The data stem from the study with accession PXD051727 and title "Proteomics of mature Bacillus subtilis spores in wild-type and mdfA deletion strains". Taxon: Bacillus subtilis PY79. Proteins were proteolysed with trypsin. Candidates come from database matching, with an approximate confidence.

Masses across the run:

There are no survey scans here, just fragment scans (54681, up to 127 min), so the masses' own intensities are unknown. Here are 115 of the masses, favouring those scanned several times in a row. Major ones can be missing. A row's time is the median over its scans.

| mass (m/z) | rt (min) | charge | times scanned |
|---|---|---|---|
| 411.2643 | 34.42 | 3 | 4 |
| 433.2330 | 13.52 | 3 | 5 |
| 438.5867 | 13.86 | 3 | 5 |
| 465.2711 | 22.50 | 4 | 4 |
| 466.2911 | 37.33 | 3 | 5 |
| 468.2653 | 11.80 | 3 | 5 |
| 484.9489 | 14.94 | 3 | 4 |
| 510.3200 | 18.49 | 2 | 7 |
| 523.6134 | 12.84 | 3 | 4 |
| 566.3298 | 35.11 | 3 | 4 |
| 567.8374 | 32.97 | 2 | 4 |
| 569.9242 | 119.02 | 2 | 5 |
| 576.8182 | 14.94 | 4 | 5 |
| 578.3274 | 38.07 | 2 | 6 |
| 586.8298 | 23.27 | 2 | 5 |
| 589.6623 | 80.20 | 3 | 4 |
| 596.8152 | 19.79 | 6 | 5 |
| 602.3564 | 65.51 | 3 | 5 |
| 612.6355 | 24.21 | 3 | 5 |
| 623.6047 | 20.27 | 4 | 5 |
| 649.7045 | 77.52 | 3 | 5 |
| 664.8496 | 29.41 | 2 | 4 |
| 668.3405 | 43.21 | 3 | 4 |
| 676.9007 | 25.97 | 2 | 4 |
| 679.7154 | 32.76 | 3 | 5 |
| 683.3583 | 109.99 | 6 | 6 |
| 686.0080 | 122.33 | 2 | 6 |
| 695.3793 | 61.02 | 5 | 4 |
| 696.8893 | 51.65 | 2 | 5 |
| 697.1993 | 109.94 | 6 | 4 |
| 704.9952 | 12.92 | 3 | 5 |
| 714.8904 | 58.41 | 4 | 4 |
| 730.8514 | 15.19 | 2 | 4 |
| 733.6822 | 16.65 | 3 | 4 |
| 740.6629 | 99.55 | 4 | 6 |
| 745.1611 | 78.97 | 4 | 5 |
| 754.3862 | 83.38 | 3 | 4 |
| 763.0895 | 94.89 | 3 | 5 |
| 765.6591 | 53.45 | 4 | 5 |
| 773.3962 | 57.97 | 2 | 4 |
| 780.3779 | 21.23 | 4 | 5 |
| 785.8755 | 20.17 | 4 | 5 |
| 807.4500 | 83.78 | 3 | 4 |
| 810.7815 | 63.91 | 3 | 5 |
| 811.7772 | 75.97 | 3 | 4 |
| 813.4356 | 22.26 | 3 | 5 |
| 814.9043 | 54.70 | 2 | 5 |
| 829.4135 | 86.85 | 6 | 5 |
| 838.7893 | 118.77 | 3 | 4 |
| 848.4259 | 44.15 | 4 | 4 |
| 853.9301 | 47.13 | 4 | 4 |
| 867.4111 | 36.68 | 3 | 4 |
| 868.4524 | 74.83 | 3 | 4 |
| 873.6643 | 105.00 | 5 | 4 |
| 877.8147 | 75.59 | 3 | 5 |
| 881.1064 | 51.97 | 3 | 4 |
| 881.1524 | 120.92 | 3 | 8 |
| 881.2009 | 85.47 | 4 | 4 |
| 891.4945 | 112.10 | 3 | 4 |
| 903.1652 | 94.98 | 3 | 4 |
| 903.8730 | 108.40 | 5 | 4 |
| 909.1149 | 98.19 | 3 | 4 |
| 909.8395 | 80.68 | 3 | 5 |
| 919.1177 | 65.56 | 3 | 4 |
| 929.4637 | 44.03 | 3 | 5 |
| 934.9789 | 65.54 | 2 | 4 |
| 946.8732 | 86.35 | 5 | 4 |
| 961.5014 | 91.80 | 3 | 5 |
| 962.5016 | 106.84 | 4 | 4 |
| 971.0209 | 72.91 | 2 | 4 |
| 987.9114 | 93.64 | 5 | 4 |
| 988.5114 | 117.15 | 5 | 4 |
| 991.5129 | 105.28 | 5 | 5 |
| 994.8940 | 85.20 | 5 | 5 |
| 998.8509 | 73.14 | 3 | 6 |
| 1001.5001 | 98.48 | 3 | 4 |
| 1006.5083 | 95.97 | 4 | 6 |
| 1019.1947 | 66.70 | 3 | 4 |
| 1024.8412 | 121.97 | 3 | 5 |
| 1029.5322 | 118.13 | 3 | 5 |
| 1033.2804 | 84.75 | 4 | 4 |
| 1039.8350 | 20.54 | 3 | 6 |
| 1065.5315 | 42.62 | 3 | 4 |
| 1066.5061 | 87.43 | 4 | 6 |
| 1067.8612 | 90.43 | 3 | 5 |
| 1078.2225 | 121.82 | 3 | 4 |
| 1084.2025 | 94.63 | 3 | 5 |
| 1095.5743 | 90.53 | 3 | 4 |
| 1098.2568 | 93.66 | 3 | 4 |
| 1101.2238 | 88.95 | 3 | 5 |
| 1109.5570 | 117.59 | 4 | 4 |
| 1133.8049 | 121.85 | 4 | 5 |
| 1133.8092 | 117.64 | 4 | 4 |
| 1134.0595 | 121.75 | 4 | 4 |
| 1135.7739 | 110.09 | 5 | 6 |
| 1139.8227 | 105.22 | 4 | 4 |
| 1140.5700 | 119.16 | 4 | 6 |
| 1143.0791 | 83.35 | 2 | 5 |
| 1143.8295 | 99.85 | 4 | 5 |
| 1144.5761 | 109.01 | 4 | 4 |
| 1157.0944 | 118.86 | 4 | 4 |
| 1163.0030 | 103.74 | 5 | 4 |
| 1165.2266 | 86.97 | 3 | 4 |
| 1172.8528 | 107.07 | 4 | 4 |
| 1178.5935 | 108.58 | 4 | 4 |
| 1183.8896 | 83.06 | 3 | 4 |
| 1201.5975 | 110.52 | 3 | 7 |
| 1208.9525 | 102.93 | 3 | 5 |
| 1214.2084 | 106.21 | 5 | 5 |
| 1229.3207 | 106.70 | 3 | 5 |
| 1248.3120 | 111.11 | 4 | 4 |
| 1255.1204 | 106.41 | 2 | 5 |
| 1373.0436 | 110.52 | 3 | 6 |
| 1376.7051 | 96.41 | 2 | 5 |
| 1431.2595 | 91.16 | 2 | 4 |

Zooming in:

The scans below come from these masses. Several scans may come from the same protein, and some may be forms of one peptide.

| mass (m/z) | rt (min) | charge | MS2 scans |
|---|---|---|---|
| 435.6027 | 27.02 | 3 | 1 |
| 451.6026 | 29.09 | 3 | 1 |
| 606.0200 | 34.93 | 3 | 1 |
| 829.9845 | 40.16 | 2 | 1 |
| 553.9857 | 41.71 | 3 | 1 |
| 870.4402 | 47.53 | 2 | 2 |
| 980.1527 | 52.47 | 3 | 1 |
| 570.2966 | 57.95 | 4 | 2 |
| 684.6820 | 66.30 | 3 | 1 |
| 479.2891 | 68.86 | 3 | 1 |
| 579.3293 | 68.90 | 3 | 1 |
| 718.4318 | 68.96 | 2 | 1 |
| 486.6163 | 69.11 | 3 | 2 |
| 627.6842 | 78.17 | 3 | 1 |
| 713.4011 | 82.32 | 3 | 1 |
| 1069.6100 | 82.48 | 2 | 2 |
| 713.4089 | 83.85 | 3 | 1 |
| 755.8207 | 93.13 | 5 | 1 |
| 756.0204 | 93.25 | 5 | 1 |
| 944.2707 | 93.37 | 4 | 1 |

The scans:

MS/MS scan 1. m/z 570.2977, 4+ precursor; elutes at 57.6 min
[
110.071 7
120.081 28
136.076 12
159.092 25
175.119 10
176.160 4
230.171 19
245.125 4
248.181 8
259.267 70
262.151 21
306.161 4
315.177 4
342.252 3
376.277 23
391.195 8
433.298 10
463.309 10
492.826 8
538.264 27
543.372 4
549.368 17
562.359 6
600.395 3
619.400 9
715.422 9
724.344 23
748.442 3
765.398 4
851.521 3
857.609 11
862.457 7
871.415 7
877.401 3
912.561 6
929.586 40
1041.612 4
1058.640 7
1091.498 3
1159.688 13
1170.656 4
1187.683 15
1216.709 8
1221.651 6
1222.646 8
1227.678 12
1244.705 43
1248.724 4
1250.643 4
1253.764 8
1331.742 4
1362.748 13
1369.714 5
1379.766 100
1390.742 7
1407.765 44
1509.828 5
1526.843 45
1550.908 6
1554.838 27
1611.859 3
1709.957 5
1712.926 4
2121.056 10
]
Proposed peptide: [+229.1629]-ARK[+229.1629]DEEGYFWFESR
Probability: 99%
Other contenders: -
Protein: Uncharacterized acyl--CoA ligase YtcI (ytcI, C0SPB0)
Fragment ions: 120.081: F immonium, 136.076: Y immonium, 159.092: W immonium, 175.119: y1, 230.171: intact tag, 245.125: y2-NH3, 262.151: y2, 391.195: y3, 538.264: y4, 724.344: y5, 862.457: b10-NH3++, 871.415: y6, 1041.612: b5-NH3, 1058.640: b5, 1091.498: y8, 1159.688: a6, 1170.656: b6-NH3, 1187.683: b6, 1216.709: a7, 1227.678: b7-NH3, 1244.705: b7, 1379.766: a8, 1390.742: b8-NH3, 1407.765: b8, 1526.843: a9, 1554.838: b9

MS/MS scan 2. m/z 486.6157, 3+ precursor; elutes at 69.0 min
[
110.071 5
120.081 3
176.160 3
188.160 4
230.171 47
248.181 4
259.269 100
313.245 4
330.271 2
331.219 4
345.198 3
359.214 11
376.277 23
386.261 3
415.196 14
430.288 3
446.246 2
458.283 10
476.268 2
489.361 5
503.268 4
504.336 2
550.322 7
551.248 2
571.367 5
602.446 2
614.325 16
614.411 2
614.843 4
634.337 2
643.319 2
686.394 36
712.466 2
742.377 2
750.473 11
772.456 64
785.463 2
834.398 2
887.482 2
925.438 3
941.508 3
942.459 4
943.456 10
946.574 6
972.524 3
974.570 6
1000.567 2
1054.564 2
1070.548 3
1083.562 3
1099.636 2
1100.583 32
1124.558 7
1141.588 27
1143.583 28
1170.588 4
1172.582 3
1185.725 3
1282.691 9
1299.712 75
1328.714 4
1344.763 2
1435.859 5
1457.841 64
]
Proposed peptide: no confident match

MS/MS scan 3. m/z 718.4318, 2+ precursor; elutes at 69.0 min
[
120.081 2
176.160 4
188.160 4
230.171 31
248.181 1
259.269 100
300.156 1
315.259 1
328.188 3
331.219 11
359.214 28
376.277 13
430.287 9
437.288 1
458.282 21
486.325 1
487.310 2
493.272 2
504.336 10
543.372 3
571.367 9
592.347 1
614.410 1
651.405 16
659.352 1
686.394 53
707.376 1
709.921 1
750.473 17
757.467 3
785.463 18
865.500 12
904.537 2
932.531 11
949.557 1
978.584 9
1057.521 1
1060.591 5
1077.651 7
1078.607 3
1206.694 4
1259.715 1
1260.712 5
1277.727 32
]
Proposed peptide: [+229.1629]-EVIDVFQK[+229.1629]
Probability: 99%
Other contenders: -
Protein: Uncharacterized acyl--CoA ligase YtcI (ytcI, C0SPB0)
Fragment ions: 120.081: F immonium, 230.171: intact tag, 328.188: internal-VID, 331.219: a1, 359.214: b1, 376.277: y1, 430.287: a2, 458.282: b2, 486.325: y2-H2O, 487.310: y2-NH3, 504.336: y2, 543.372: a3, 571.367: b3, 651.405: y3, 686.394: b4, 709.921: parent-NH3++, 750.473: y4, 757.467: a5, 785.463: b5, 865.500: y5, 904.537: a6, 932.531: b6, 978.584: y6, 1060.591: b7, 1077.651: y7

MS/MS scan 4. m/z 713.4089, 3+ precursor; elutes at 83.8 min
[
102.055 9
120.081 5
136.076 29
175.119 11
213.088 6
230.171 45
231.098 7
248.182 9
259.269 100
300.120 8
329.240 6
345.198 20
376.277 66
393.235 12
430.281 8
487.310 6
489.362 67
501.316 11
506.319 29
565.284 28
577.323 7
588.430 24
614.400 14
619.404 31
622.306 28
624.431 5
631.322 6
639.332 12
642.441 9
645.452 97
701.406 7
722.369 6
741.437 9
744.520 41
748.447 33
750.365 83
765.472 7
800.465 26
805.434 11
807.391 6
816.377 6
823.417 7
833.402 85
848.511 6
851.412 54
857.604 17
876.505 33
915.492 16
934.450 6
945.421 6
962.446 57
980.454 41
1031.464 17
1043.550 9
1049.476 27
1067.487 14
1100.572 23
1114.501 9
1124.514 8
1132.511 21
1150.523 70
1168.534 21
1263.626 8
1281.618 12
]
Proposed peptide: [+229.1629]-DGYGQTESTLLVGVLK[+229.1629]
Probability: 99%
Other contenders: -
Protein: Uncharacterized acyl--CoA ligase YtcI (ytcI, C0SPB0)
Fragment ions: 102.055: E immonium, 136.076: Y immonium, 213.088: internal-TE-H2O, 230.171: intact tag, 231.098: internal-TE, 345.198: b1, 376.277: y1, 489.362: y2, 565.284: b3, 588.430: y3, 622.306: b4, 645.452: y4, 722.369: a5, 744.520: y5, 750.365: b5, 823.417: a6, 833.402: b6-H2O, 851.412: b6, 857.604: y6, 962.446: b7-H2O, 980.454: b7, 1049.476: b8-H2O, 1067.487: b8, 1150.523: b9-H2O, 1168.534: b9, 1281.618: b10
Likely also present: [+229.1629]-YLIEQYGGADGELAAALR (3+), giving 175.119: y1, 430.281: y4, 501.316: y5, 506.319: b2, 614.400: y6, 619.404: b3, 748.447: b4, 800.465: y8, 876.505: b5, 915.492: y9, 1043.550: y11, 1100.572: y12

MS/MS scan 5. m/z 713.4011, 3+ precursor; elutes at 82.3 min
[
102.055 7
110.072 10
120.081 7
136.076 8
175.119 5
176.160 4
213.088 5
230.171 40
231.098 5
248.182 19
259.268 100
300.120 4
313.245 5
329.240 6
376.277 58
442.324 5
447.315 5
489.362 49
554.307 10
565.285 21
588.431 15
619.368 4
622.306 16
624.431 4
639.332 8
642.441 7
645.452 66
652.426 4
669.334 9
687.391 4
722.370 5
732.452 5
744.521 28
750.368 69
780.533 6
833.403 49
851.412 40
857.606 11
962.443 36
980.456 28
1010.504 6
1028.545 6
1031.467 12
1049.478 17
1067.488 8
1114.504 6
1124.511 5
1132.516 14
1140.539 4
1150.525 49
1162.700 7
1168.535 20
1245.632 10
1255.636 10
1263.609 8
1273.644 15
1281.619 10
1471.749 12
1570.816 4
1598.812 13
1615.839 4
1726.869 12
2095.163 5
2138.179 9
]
The same precursor as scan 4, but 2 min earlier. The peaks in common include scan 4's b9, b10, y1, y2, y3, y4, y5 and y6.
Proposed peptide: [+229.1629]-DGYGQTESTLLVGVLK[+229.1629]
Probability: 90%
Other contenders: -
Protein: Uncharacterized acyl--CoA ligase YtcI (ytcI, C0SPB0)
Fragment ions: 102.055: E immonium, 136.076: Y immonium, 213.088: internal-TE-H2O, 230.171: intact tag, 231.098: internal-TE, 376.277: y1, 489.362: y2, 565.285: b3, 588.431: y3, 622.306: b4, 645.452: y4, 722.370: a5, 744.521: y5, 750.368: b5, 833.403: b6-H2O, 851.412: b6, 857.606: y6, 962.443: b7-H2O, 980.456: b7, 1049.478: b8-H2O, 1067.488: b8, 1140.539: a9, 1150.525: b9-H2O, 1168.535: b9, 1263.609: b10-H2O, 1281.619: b10

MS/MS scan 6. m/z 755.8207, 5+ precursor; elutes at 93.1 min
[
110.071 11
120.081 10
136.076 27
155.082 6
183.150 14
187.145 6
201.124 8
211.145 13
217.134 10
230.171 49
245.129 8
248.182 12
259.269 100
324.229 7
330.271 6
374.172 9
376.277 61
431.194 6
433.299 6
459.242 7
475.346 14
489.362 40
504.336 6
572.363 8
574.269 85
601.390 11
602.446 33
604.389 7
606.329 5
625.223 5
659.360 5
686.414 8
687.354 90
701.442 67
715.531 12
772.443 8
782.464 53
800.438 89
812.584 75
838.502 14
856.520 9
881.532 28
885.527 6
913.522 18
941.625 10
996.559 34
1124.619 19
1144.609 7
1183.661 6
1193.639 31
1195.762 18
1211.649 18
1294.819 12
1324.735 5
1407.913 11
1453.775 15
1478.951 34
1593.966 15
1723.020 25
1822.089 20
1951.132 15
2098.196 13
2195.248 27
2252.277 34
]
Proposed peptide: [+229.1629]-NDDIIISSGYTIGPFEVEDALVK[+229.1629]HPEVK[+229.1629] as its M+2 isotope
Probability: 99%
Other contenders: -
Protein: Uncharacterized acyl--CoA ligase YtcI (ytcI, C0SPB0)
Fragment ions: 110.071: H immonium, 120.081: F immonium, 136.076: Y immonium, 155.082: internal-GP, 201.124: internal-IS, 217.134: internal-PF-CO, 230.171: intact tag, 245.129: internal-PF, 374.172: internal-PFE, 376.277: y1, 431.194: internal-GPFE, 459.242: b2, 475.346: y2, 574.269: b3, 604.389: y3, 659.360: a4, 687.354: b4, 701.442: y4, 772.443: a5, 800.438: b5, 838.502: y5, 885.527: a6, 913.522: b6, 1144.609: b9, 1195.762: y6, 1294.819: y7, 1407.913: y8, 1478.951: y9, 1593.966: y10, 1723.020: y11, 1822.089: y12, 1951.132: y13, 2098.196: y14, 2195.248: y15, 2252.277: y16

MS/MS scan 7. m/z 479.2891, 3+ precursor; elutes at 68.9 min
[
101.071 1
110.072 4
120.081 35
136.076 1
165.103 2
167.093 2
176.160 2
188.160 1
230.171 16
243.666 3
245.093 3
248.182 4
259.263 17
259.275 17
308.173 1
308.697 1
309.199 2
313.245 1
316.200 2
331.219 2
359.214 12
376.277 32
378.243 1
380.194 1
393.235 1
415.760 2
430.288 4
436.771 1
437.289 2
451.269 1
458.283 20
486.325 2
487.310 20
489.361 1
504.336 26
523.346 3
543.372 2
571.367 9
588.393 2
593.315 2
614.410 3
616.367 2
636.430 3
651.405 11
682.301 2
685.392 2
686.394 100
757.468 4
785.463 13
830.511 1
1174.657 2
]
Same neutral mass as scan 3, in a different charge state and at about the same time. Shared peaks include scan 3's b1, b2, b3, b4, b5, y1, y2 and y3.
Proposed peptide: [+229.1629]-EVIDVFQK[+229.1629]
Probability: 99%
Other contenders: -
Protein: Uncharacterized acyl--CoA ligase YtcI (ytcI, C0SPB0)
Fragment ions: 101.071: Q immonium, 120.081: F immonium, 230.171: intact tag, 331.219: a1, 359.214: b1, 376.277: y1, 430.288: a2, 458.283: b2, 486.325: y2-H2O, 487.310: y2-NH3, 504.336: y2, 543.372: a3, 571.367: b3, 651.405: y3, 686.394: b4, 757.468: a5, 785.463: b5

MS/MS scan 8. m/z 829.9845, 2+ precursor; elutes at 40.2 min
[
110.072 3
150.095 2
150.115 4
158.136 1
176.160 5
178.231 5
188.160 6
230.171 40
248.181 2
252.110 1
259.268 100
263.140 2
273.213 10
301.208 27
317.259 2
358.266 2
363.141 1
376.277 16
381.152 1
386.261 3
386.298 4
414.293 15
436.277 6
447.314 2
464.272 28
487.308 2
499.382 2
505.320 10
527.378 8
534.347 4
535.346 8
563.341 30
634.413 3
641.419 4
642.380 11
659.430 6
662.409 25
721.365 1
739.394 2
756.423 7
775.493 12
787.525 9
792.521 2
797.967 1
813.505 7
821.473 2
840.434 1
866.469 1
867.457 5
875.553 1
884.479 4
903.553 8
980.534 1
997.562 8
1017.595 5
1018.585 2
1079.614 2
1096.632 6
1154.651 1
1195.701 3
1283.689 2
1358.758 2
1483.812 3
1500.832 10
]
Proposed peptide: [+229.1629]-AYVVLQNHEK[+229.1629]
Probability: 99%
Other contenders: -
Protein: Uncharacterized acyl--CoA ligase YtcI (ytcI, C0SPB0)
Fragment ions: 110.072: H immonium, 230.171: intact tag, 252.110: internal-NH, 263.140: internal-YV, 273.213: a1, 301.208: b1, 358.266: y1-H2O, 363.141: internal-NHE-H2O, 376.277: y1, 381.152: internal-NHE, 436.277: a2, 464.272: b2, 487.308: y2-H2O, 505.320: y2, 535.346: a3, 563.341: b3, 634.413: a4, 642.380: y3, 662.409: b4, 739.394: y4-NH3, 756.423: y4, 775.493: b5, 821.473: parent-NH3++, 866.469: y5-H2O, 867.457: y5-NH3, 875.553: a6, 884.479: y5, 903.553: b6, 980.534: y6-NH3, 997.562: y6, 1017.595: b7, 1079.614: y7-NH3, 1096.632: y7, 1154.651: b8, 1195.701: y8, 1283.689: b9, 1358.758: y9

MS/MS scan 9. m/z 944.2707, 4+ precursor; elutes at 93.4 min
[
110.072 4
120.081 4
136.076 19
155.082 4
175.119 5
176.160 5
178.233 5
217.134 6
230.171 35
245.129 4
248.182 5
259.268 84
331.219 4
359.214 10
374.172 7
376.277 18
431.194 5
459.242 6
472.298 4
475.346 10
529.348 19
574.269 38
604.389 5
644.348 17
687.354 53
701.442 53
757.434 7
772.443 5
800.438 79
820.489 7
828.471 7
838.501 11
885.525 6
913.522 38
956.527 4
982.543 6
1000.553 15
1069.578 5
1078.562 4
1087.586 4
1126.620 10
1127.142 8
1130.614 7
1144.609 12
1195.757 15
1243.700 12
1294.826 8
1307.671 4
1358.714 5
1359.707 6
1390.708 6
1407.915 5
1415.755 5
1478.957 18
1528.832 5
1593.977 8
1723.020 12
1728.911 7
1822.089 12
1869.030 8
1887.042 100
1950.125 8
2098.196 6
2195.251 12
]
Proposed peptide: [+229.1629]-NDDIIISSGYTIGPFEVEDALVK[+229.1629]HPEVK[+229.1629] as its M+1 isotope
Probability: 99%
Other contenders: -
Protein: Uncharacterized acyl--CoA ligase YtcI (ytcI, C0SPB0)
Fragment ions: 110.072: H immonium, 120.081: F immonium, 136.076: Y immonium, 155.082: internal-GP, 217.134: internal-PF-CO, 230.171: intact tag, 245.129: internal-PF, 374.172: internal-PFE, 376.277: y1, 431.194: internal-GPFE, 459.242: b2, 475.346: y2, 574.269: b3, 604.389: y3, 687.354: b4, 701.442: y4, 772.443: a5, 800.438: b5, 820.489: y5-H2O, 838.501: y5, 885.525: a6, 913.522: b6, 982.543: b7-H2O, 1000.553: b7, 1069.578: b8-H2O, 1087.586: b8, 1144.609: b9, 1195.757: y6, 1294.826: y7, 1307.671: b10, 1390.708: b11-H2O, 1407.915: y8, 1478.957: y9, 1593.977: y10, 1723.020: y11, 1822.089: y12, 1887.042: parent++, 2098.196: y14, 2195.251: y15

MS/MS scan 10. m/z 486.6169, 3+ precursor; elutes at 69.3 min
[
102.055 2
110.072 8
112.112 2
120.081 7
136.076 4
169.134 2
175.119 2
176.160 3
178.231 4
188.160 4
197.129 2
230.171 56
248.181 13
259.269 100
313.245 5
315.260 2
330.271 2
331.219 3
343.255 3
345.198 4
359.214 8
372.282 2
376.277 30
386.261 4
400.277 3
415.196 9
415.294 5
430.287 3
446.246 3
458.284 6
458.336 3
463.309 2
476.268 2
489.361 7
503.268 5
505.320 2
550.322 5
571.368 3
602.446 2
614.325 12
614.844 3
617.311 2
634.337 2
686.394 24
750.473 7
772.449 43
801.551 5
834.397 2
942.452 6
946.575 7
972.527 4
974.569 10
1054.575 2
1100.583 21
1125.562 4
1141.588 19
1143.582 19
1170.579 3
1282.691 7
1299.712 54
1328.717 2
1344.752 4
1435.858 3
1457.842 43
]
Proposed peptide: [+229.1629]-EVIDVFQK[+229.1629] and a sodium ion in place of a proton (+21.982 Da), position not fixed by the fragments
Probability: 35%
Other contenders: -
Protein: Uncharacterized acyl--CoA ligase YtcI (ytcI, C0SPB0), if the peptide is right
Fragment ions: 102.055: E immonium, 120.081: F immonium, 230.171: intact tag, 331.219: a1, 359.214: b1, 376.277: y1, 430.287: a2, 458.284: b2, 550.322: y7++, 571.368: b3, 750.473: y4, 1457.842: parent

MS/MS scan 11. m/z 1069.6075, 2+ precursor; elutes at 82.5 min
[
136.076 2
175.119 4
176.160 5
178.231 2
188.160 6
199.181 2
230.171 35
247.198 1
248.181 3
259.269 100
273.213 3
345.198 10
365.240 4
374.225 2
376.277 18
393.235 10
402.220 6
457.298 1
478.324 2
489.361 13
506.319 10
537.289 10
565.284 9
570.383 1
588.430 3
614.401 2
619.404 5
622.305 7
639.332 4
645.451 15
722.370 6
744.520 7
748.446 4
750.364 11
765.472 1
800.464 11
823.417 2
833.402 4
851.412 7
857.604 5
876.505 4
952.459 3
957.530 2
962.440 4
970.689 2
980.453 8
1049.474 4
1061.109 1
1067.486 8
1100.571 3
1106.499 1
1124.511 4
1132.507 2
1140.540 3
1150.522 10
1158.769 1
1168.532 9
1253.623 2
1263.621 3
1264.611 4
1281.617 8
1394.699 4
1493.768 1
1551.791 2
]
The same neutral mass as scan 4, in a different charge state. Recurring here: that scan's b9, b10, y1, y2, y3, y4, y5 and y6.
Proposed peptide: [+229.1629]-DGYGQTESTLLVGVLK[+229.1629]
Probability: 99%
Other contenders: -
Protein: Uncharacterized acyl--CoA ligase YtcI (ytcI, C0SPB0)
Fragment ions: 136.076: Y immonium, 230.171: intact tag, 345.198: b1, 374.225: a2, 376.277: y1, 402.220: b2, 489.361: y2, 537.289: a3, 565.284: b3, 588.430: y3, 622.305: b4, 645.451: y4, 722.370: a5, 744.520: y5, 750.364: b5, 823.417: a6, 833.402: b6-H2O, 851.412: b6, 857.604: y6, 952.459: a7, 962.440: b7-H2O, 970.689: y7, 980.453: b7, 1049.474: b8-H2O, 1061.109: parent-NH3++, 1067.486: b8, 1140.540: a9, 1150.522: b9-H2O, 1158.769: y9, 1168.532: b9, 1253.623: a10, 1281.617: b10, 1394.699: b11, 1493.768: b12
Likely also present: [+229.1629]-YLIEQYGGADGELAAALR (2+), giving 175.119: y1, 506.319: b2, 614.401: y6, 619.404: b3, 748.446: b4, 800.464: y8, 876.505: b5, 1100.571: y12

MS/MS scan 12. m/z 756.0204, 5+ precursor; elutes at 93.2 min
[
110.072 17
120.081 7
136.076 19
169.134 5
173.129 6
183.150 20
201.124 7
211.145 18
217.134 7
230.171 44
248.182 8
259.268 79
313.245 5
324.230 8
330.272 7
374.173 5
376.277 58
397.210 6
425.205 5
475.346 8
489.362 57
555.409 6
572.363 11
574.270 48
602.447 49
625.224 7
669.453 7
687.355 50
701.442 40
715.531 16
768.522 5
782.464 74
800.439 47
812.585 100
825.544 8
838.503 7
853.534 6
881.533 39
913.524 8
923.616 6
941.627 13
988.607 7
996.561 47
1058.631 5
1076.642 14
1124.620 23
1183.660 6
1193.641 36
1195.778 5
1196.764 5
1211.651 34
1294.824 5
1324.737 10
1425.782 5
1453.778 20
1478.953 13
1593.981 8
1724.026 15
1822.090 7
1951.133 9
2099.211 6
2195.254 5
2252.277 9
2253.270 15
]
Proposed peptide: [+229.1629]-NDDIIISSGYTIGPFEVEDALVK[+229.1629]HPEVK[+229.1629] as its M+3 isotope
Probability: 99%
Other contenders: -
Protein: Uncharacterized acyl--CoA ligase YtcI (ytcI, C0SPB0)
Fragment ions: 110.072: H immonium, 120.081: F immonium, 136.076: Y immonium, 230.171: intact tag, 374.173: internal-PFE, 376.277: y1, 475.346: y2, 574.270: b3, 687.355: b4, 701.442: y4, 800.439: b5, 838.503: y5, 913.524: b6, 1294.824: y7, 1478.953: y9, 1593.981: y10, 1822.090: y12, 1951.133: y13, 2195.254: y15, 2252.277: y16, 2253.270: y16 isotope

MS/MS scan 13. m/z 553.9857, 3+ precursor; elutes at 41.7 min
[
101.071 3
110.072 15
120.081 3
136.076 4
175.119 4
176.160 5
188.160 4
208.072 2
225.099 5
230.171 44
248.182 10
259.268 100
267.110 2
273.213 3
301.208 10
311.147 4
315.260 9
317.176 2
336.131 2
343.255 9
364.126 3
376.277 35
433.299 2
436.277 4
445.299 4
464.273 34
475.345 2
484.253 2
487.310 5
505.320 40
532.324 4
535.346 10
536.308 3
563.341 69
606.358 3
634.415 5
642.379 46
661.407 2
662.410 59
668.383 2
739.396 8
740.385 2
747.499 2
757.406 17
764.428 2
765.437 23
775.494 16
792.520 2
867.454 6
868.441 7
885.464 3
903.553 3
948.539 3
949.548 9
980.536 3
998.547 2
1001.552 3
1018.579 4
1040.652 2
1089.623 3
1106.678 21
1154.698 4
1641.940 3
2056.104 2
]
Compared with scan 8, the neutral mass is about 0.98 Da heavier. Shared peaks include that scan's b2, b3, b4, b5, b6, y1, y2 and y3. Shifted by that mass: scan 8's b7 to 1018.579, y4 to 757.406, y5 to 885.464, y6 to 998.547.
Proposed peptide: [+229.1629]-AYVVLQN[+0.9840]HEK[+229.1629]
Probability: 99%
Other contenders: -
Protein: Uncharacterized acyl--CoA ligase YtcI (ytcI, C0SPB0)
Fragment ions: 101.071: Q immonium, 110.072: H immonium, 136.076: Y immonium, 230.171: intact tag, 267.110: internal-HE, 273.213: a1, 301.208: b1, 376.277: y1, 436.277: a2, 464.273: b2, 487.310: y2-H2O, 505.320: y2, 535.346: a3, 563.341: b3, 634.415: a4, 642.379: y3, 662.410: b4, 739.396: y4-H2O, 740.385: y4-NH3, 747.499: a5, 757.406: y4, 775.494: b5, 867.454: y5-H2O, 868.441: y5-NH3, 885.464: y5, 903.553: b6, 980.536: y6-H2O, 998.547: y6, 1001.552: b7-NH3, 1018.579: b7

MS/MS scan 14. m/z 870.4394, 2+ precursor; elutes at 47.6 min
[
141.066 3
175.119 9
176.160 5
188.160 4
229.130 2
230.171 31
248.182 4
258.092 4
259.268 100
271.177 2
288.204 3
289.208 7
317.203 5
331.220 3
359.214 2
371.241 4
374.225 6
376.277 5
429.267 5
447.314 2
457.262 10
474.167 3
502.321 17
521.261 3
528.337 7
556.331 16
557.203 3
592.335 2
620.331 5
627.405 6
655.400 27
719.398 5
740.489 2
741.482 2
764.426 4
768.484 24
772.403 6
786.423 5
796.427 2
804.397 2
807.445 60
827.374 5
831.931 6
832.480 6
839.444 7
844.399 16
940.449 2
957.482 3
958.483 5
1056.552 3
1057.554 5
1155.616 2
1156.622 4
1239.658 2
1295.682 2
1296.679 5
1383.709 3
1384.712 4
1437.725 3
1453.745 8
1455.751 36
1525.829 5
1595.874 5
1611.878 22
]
Proposed peptide: [+229.1629]-SGM[+15.9949]VVIPC[+57.0215]SEM[+15.9949]LR
Probability: 90%
Other contenders: -
Protein: Uncharacterized acyl--CoA ligase YtcI (ytcI, C0SPB0)
Fragment ions: 175.119: y1, 230.171: intact tag, 271.177: y2-NH3, 288.204: y2, 289.208: a1, 317.203: b1, 371.241: y3-CH4SO, 374.225: b2, 457.262: b3-CH4SO, 521.261: b3, 556.331: b4-CH4SO, 592.335: a4, 620.331: b4, 655.400: b5-CH4SO, 719.398: b5, 768.484: b6-CH4SO, 832.480: b6, 844.399: y7-CH4SO, 957.482: y8-CH4SO, 1056.552: y9-CH4SO, 1155.616: y10-CH4SO

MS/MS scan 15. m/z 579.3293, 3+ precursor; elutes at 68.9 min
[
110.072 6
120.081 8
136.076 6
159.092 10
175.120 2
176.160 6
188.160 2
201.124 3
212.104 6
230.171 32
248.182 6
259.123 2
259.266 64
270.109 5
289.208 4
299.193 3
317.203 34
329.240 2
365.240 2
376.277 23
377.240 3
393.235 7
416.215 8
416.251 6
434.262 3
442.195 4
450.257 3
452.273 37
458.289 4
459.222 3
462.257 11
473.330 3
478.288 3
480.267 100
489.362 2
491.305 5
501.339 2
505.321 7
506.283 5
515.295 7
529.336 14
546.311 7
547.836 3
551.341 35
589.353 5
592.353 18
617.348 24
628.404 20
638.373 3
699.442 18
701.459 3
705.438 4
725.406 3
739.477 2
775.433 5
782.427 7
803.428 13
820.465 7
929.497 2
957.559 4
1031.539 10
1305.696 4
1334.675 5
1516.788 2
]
Proposed peptide: [+229.1629]-TSAGAWLDISEK[+229.1629]
Probability: 85%
Other contenders: -
Protein: Uncharacterized acyl--CoA ligase YtcI (ytcI, C0SPB0)
Fragment ions: 159.092: W immonium, 230.171: intact tag, 376.277: y1, 505.321: y2, 546.311: b4, 589.353: a5, 592.353: y3, 617.348: b5, 705.438: y4, 775.433: a6, 803.428: b6, 820.465: y5, 1031.539: b8

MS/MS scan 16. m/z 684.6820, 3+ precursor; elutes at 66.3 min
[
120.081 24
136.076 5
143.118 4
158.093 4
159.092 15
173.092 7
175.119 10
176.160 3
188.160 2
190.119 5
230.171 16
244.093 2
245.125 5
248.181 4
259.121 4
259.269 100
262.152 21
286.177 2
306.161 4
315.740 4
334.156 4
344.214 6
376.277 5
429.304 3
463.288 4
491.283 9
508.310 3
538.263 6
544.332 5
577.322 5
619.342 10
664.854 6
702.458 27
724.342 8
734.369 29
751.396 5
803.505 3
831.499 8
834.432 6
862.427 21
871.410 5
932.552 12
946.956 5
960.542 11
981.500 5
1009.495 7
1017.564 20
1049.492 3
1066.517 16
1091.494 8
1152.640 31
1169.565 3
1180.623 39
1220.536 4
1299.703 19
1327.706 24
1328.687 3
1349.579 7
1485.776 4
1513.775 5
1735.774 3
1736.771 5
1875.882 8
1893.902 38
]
Proposed peptide: [+229.1629]-K[+229.1629]DEEGYFWFESR as its M+1 isotope
Probability: 99%
Other contenders: -
Protein: Uncharacterized acyl--CoA ligase YtcI (ytcI, C0SPB0)
Fragment ions: 120.081: F immonium, 136.076: Y immonium, 158.093: y1-NH3, 159.092: W immonium, 175.119: y1, 230.171: intact tag, 245.125: y2-NH3, 262.152: y2, 538.263: y4, 702.458: b2, 724.342: y5, 803.505: a3, 831.499: b3, 871.410: y6, 932.552: a4, 960.542: b4, 1017.564: b5, 1091.494: y8, 1152.640: a6, 1180.623: b6, 1220.536: y9, 1299.703: a7, 1327.706: b7, 1349.579: y10, 1485.776: a8, 1513.775: b8

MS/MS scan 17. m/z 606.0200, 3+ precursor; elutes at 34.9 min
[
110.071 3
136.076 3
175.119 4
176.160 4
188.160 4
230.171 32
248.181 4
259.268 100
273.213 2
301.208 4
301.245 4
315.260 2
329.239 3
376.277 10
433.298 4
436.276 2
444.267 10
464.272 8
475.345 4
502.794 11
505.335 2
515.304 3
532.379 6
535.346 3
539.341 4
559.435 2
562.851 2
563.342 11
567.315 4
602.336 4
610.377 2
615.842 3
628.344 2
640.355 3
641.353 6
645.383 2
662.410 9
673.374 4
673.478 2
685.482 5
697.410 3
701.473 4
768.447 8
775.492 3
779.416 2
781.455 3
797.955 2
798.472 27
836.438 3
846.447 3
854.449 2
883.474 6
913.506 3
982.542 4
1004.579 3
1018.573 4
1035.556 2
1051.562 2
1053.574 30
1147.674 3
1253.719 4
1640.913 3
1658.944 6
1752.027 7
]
Compared with scan 13, this peptide measures about 156.10 Da heavier. Shared peaks include that scan's b1, b2, b3, b4, b5 and b7. Shifted by that mass: that scan's y1 to 532.379 (y2 here), y4 to 913.506 (y5 here).
Proposed peptide: [+229.1629]-AYVVLQN[+0.9840]HEK[+229.1629]R
Probability: 99%
Other contenders: -
Protein: Uncharacterized acyl--CoA ligase YtcI (ytcI, C0SPB0)
Fragment ions: 110.071: H immonium, 136.076: Y immonium, 175.119: y1, 230.171: intact tag, 273.213: a1, 301.208: b1, 436.276: a2, 464.272: b2, 532.379: y2, 535.346: a3, 563.342: b3, 662.410: b4, 775.492: b5, 781.455: y4-NH3, 913.506: y5, 1018.573: b7, 1253.719: y8

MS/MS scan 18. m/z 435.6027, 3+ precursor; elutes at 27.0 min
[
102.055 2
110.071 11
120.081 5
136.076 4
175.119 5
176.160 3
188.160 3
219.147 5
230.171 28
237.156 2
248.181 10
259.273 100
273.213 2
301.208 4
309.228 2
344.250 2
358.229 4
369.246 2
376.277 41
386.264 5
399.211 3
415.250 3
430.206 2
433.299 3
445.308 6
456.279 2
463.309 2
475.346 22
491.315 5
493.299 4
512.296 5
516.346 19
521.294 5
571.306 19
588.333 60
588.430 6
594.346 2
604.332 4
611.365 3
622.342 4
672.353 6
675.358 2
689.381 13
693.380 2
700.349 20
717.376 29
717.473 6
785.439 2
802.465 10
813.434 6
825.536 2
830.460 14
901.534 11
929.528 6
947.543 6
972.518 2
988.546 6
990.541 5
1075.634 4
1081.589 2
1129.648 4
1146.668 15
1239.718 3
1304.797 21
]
Proposed peptide: [+229.1629]-RSDELVK[+229.1629]
Probability: 99%
Other contenders: -
Protein: Uncharacterized acyl--CoA ligase YtcI (ytcI, C0SPB0)
Fragment ions: 102.055: E immonium, 230.171: intact tag, 237.156: b2++, 376.277: y1, 445.308: a2, 456.279: b2-NH3, 475.346: y2, 571.306: b3-NH3, 588.333: b3, 588.430: y3, 689.381: a4, 700.349: b4-NH3, 717.376: b4, 717.473: y4, 802.465: a5, 813.434: b5-NH3, 830.460: b5, 901.534: a6, 929.528: b6, 1304.797: parent

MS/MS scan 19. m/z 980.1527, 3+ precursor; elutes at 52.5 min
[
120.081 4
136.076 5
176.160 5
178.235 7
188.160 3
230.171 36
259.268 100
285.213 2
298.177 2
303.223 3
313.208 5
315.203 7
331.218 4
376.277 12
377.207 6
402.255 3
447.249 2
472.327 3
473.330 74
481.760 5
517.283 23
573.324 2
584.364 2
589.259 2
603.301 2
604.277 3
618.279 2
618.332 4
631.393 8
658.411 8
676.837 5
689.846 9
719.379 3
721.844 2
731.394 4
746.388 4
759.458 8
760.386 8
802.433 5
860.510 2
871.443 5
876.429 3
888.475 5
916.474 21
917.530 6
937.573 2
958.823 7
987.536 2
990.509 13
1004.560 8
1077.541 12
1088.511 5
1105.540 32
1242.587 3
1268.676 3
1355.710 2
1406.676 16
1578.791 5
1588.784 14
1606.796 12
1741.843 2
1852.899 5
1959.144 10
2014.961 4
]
Proposed peptide: [+229.1629]-TADTTRDDM[+15.9949]AFLSYTSGTTGQPK[+229.1629]
Probability: 99%
Other contenders: -
Protein: Uncharacterized acyl--CoA ligase YtcI (ytcI, C0SPB0)
Fragment ions: 120.081: F immonium, 136.076: Y immonium, 230.171: intact tag, 303.223: a1, 331.218: b1, 376.277: y1, 402.255: b2, 473.330: y2, 517.283: b3, 584.364: y3-NH3, 618.279: b9-NH3++, 618.332: b4, 658.411: y4, 719.379: b5, 759.458: y5, 860.510: y6, 917.530: y7, 958.823: parent-CH4SO+++, 987.536: y8-NH3, 990.509: b7, 1004.560: y8, 1077.541: a8, 1088.511: b8-NH3, 1105.540: b8, 1268.676: y10, 1355.710: y11, 1406.676: b11-CH4SO, 1606.796: b13-CH4SO, 2014.961: b17-CH4SO

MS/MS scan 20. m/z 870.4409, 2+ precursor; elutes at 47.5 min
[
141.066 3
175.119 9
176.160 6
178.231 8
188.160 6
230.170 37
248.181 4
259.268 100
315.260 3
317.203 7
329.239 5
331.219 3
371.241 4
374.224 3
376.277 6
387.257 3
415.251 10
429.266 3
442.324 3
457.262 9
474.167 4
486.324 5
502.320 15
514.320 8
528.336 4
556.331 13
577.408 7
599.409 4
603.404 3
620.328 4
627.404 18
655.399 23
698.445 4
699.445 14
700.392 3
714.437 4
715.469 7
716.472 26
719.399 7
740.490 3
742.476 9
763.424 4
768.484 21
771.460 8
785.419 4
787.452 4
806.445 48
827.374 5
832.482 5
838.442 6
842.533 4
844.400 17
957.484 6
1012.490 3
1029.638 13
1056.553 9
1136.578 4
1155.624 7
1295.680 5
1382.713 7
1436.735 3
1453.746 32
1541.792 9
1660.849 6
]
Same precursor as scan 14 and at about the same time. Recurring here: scan 14's b1, b2, b4, b5, b6 and y1.
Proposed peptide: [+229.1629]-SGM[+15.9949]VVIPC[+57.0215]SEM[+15.9949]LR
Probability: 90%
Other contenders: -
Protein: Uncharacterized acyl--CoA ligase YtcI (ytcI, C0SPB0)
Fragment ions: 175.119: y1, 230.170: intact tag, 317.203: b1, 371.241: y3-CH4SO, 374.224: b2, 457.262: b3-CH4SO, 556.331: b4-CH4SO, 620.328: b4, 655.399: b5-CH4SO, 719.399: b5, 768.484: b6-CH4SO, 832.482: b6, 838.442: parent-CH4SO++, 844.400: y7-CH4SO, 957.484: y8-CH4SO, 1056.553: y9-CH4SO, 1155.624: y10-CH4SO

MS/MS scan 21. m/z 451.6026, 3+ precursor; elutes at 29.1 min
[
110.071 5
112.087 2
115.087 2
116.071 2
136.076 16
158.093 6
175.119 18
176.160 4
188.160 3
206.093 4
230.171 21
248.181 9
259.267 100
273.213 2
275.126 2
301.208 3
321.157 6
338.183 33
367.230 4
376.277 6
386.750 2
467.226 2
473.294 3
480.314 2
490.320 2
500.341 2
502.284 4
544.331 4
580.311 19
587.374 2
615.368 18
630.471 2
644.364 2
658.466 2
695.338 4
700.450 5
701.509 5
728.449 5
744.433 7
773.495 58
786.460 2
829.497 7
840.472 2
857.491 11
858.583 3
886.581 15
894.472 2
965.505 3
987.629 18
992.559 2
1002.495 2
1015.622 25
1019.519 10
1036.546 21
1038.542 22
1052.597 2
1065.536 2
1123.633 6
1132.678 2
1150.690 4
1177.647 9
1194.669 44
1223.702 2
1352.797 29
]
Proposed peptide: [+229.1629]-AK[+229.1629]DLEYR
Probability: 99%
Other contenders: -
Protein: Uncharacterized acyl--CoA ligase YtcI (ytcI, C0SPB0)
Fragment ions: 112.087: R-NH3 immonium, 136.076: Y immonium, 158.093: y1-NH3, 175.119: y1, 230.171: intact tag, 273.213: a1, 301.208: b1, 321.157: y2-NH3, 338.183: y2, 467.226: y3, 580.311: y4, 630.471: a2, 658.466: b2, 695.338: y5, 773.495: b3, 858.583: a4, 886.581: b4, 987.629: a5, 1015.622: b5, 1052.597: y6, 1352.797: parent

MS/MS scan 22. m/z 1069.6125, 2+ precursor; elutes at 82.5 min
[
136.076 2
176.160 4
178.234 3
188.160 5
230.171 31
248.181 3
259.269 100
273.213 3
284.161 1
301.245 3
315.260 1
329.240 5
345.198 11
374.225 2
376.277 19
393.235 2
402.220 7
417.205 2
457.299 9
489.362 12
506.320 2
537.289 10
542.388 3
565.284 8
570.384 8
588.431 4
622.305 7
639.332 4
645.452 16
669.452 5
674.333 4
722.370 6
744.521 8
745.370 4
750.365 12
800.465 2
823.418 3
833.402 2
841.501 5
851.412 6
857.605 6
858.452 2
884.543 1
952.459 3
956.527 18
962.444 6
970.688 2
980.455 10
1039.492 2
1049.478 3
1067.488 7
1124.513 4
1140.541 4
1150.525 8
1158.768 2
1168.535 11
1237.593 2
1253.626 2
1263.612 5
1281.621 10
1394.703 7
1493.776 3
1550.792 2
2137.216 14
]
The same neutral mass as scan 4, at another charge. Recurring here: scan 4's b9, b10, y1, y2, y3, y4, y5 and y6.
Proposed peptide: [+229.1629]-DGYGQTESTLLVGVLK[+229.1629]
Probability: 99%
Other contenders: -
Protein: Uncharacterized acyl--CoA ligase YtcI (ytcI, C0SPB0)
Fragment ions: 136.076: Y immonium, 230.171: intact tag, 345.198: b1, 374.225: a2, 376.277: y1, 402.220: b2, 489.362: y2, 537.289: a3, 565.284: b3, 588.431: y3, 622.305: b4, 645.452: y4, 722.370: a5, 744.521: y5, 750.365: b5, 823.418: a6, 833.402: b6-H2O, 851.412: b6, 857.605: y6, 952.459: a7, 962.444: b7-H2O, 970.688: y7, 980.455: b7, 1039.492: a8, 1049.478: b8-H2O, 1067.488: b8, 1140.541: a9, 1150.525: b9-H2O, 1158.768: y9, 1168.535: b9, 1253.626: a10, 1263.612: b10-H2O, 1281.621: b10, 1394.703: b11, 1493.776: b12, 1550.792: b13

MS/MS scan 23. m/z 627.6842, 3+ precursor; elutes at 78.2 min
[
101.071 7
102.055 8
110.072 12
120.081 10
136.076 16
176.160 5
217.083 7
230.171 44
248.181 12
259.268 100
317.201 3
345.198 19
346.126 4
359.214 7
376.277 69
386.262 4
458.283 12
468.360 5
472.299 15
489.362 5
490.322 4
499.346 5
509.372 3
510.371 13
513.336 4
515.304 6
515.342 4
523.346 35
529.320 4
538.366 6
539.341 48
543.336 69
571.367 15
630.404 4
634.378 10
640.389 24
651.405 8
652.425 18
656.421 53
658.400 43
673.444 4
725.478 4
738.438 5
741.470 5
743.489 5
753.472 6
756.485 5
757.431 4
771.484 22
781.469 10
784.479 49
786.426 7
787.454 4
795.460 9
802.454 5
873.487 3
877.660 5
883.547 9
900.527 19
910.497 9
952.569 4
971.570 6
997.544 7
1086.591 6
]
Proposed peptide: [+229.1629]-N[+0.9840]LLSIEADGSQFK[+229.1629]
Probability: 99%
Other contenders: -
Protein: Uncharacterized acyl--CoA ligase YtcI (ytcI, C0SPB0)
Fragment ions: 101.071: Q immonium, 102.055: E immonium, 120.081: F immonium, 230.171: intact tag, 317.201: a1, 345.198: b1, 376.277: y1, 458.283: b2, 523.346: y2, 571.367: b3, 630.404: a4, 634.378: y3-NH3, 640.389: b4-H2O, 651.405: y3, 658.400: b4, 738.438: y4, 743.489: a5, 753.472: b5-H2O, 771.484: b5, 795.460: y5, 900.527: b6, 971.570: b7, 1086.591: b8

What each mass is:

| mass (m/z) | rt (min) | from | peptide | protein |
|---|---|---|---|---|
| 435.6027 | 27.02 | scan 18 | [+229.1629]-RSDELVK[+229.1629] | ytcI |
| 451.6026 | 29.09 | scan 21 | [+229.1629]-AK[+229.1629]DLEYR | ytcI |
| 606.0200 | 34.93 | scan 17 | [+229.1629]-AYVVLQN[+0.9840]HEK[+229.1629]R | ytcI |
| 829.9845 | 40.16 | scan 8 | [+229.1629]-AYVVLQNHEK[+229.1629] | ytcI |
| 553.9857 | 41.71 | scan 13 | [+229.1629]-AYVVLQN[+0.9840]HEK[+229.1629] | ytcI |
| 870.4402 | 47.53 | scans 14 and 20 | [+229.1629]-SGM[+15.9949]VVIPC[+57.0215]SEM[+15.9949]LR | ytcI |
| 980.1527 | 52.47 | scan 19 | [+229.1629]-TADTTRDDM[+15.9949]AFLSYTSGTTGQPK[+229.1629] | ytcI |
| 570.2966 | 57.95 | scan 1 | [+229.1629]-ARK[+229.1629]DEEGYFWFESR | ytcI |
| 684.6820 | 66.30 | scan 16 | [+229.1629]-K[+229.1629]DEEGYFWFESR as its M+1 isotope | ytcI |
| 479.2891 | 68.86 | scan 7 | [+229.1629]-EVIDVFQK[+229.1629] | ytcI |
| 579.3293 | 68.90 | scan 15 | [+229.1629]-TSAGAWLDISEK[+229.1629] | ytcI |
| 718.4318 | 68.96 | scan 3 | [+229.1629]-EVIDVFQK[+229.1629] | ytcI |
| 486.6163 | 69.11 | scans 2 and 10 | [+229.1629]-EVIDVFQK[+229.1629] with a sodium ion in place of a proton (+21.982 Da) (unlocalised) (only a guess) | ytcI, if the peptide is right |
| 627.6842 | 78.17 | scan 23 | [+229.1629]-N[+0.9840]LLSIEADGSQFK[+229.1629] | ytcI |
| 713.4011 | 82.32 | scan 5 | [+229.1629]-DGYGQTESTLLVGVLK[+229.1629] | ytcI |
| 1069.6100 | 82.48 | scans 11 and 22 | [+229.1629]-DGYGQTESTLLVGVLK[+229.1629] | ytcI |
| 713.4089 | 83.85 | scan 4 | [+229.1629]-DGYGQTESTLLVGVLK[+229.1629] | ytcI |
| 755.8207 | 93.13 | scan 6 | [+229.1629]-NDDIIISSGYTIGPFEVEDALVK[+229.1629]HPEVK[+229.1629] as its M+2 isotope | ytcI |
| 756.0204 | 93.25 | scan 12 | [+229.1629]-NDDIIISSGYTIGPFEVEDALVK[+229.1629]HPEVK[+229.1629] as its M+3 isotope | ytcI |
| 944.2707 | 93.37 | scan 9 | [+229.1629]-NDDIIISSGYTIGPFEVEDALVK[+229.1629]HPEVK[+229.1629] as its M+1 isotope | ytcI |

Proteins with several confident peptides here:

- Scans 1, 3, 4, 5, 6, 7, 8, 9, 11, 12, 13, 14, 15, 16, 17, 18, 19, 20, 21, 22 and 23: 13 peptides of Uncharacterized acyl--CoA ligase YtcI (ytcI, C0SPB0). These scans cover residues 90-109, 151-186, 201-212, 302-309, 317-332, 403-444 and 462-478 of its 529 residues. Scan 10 may belong here too.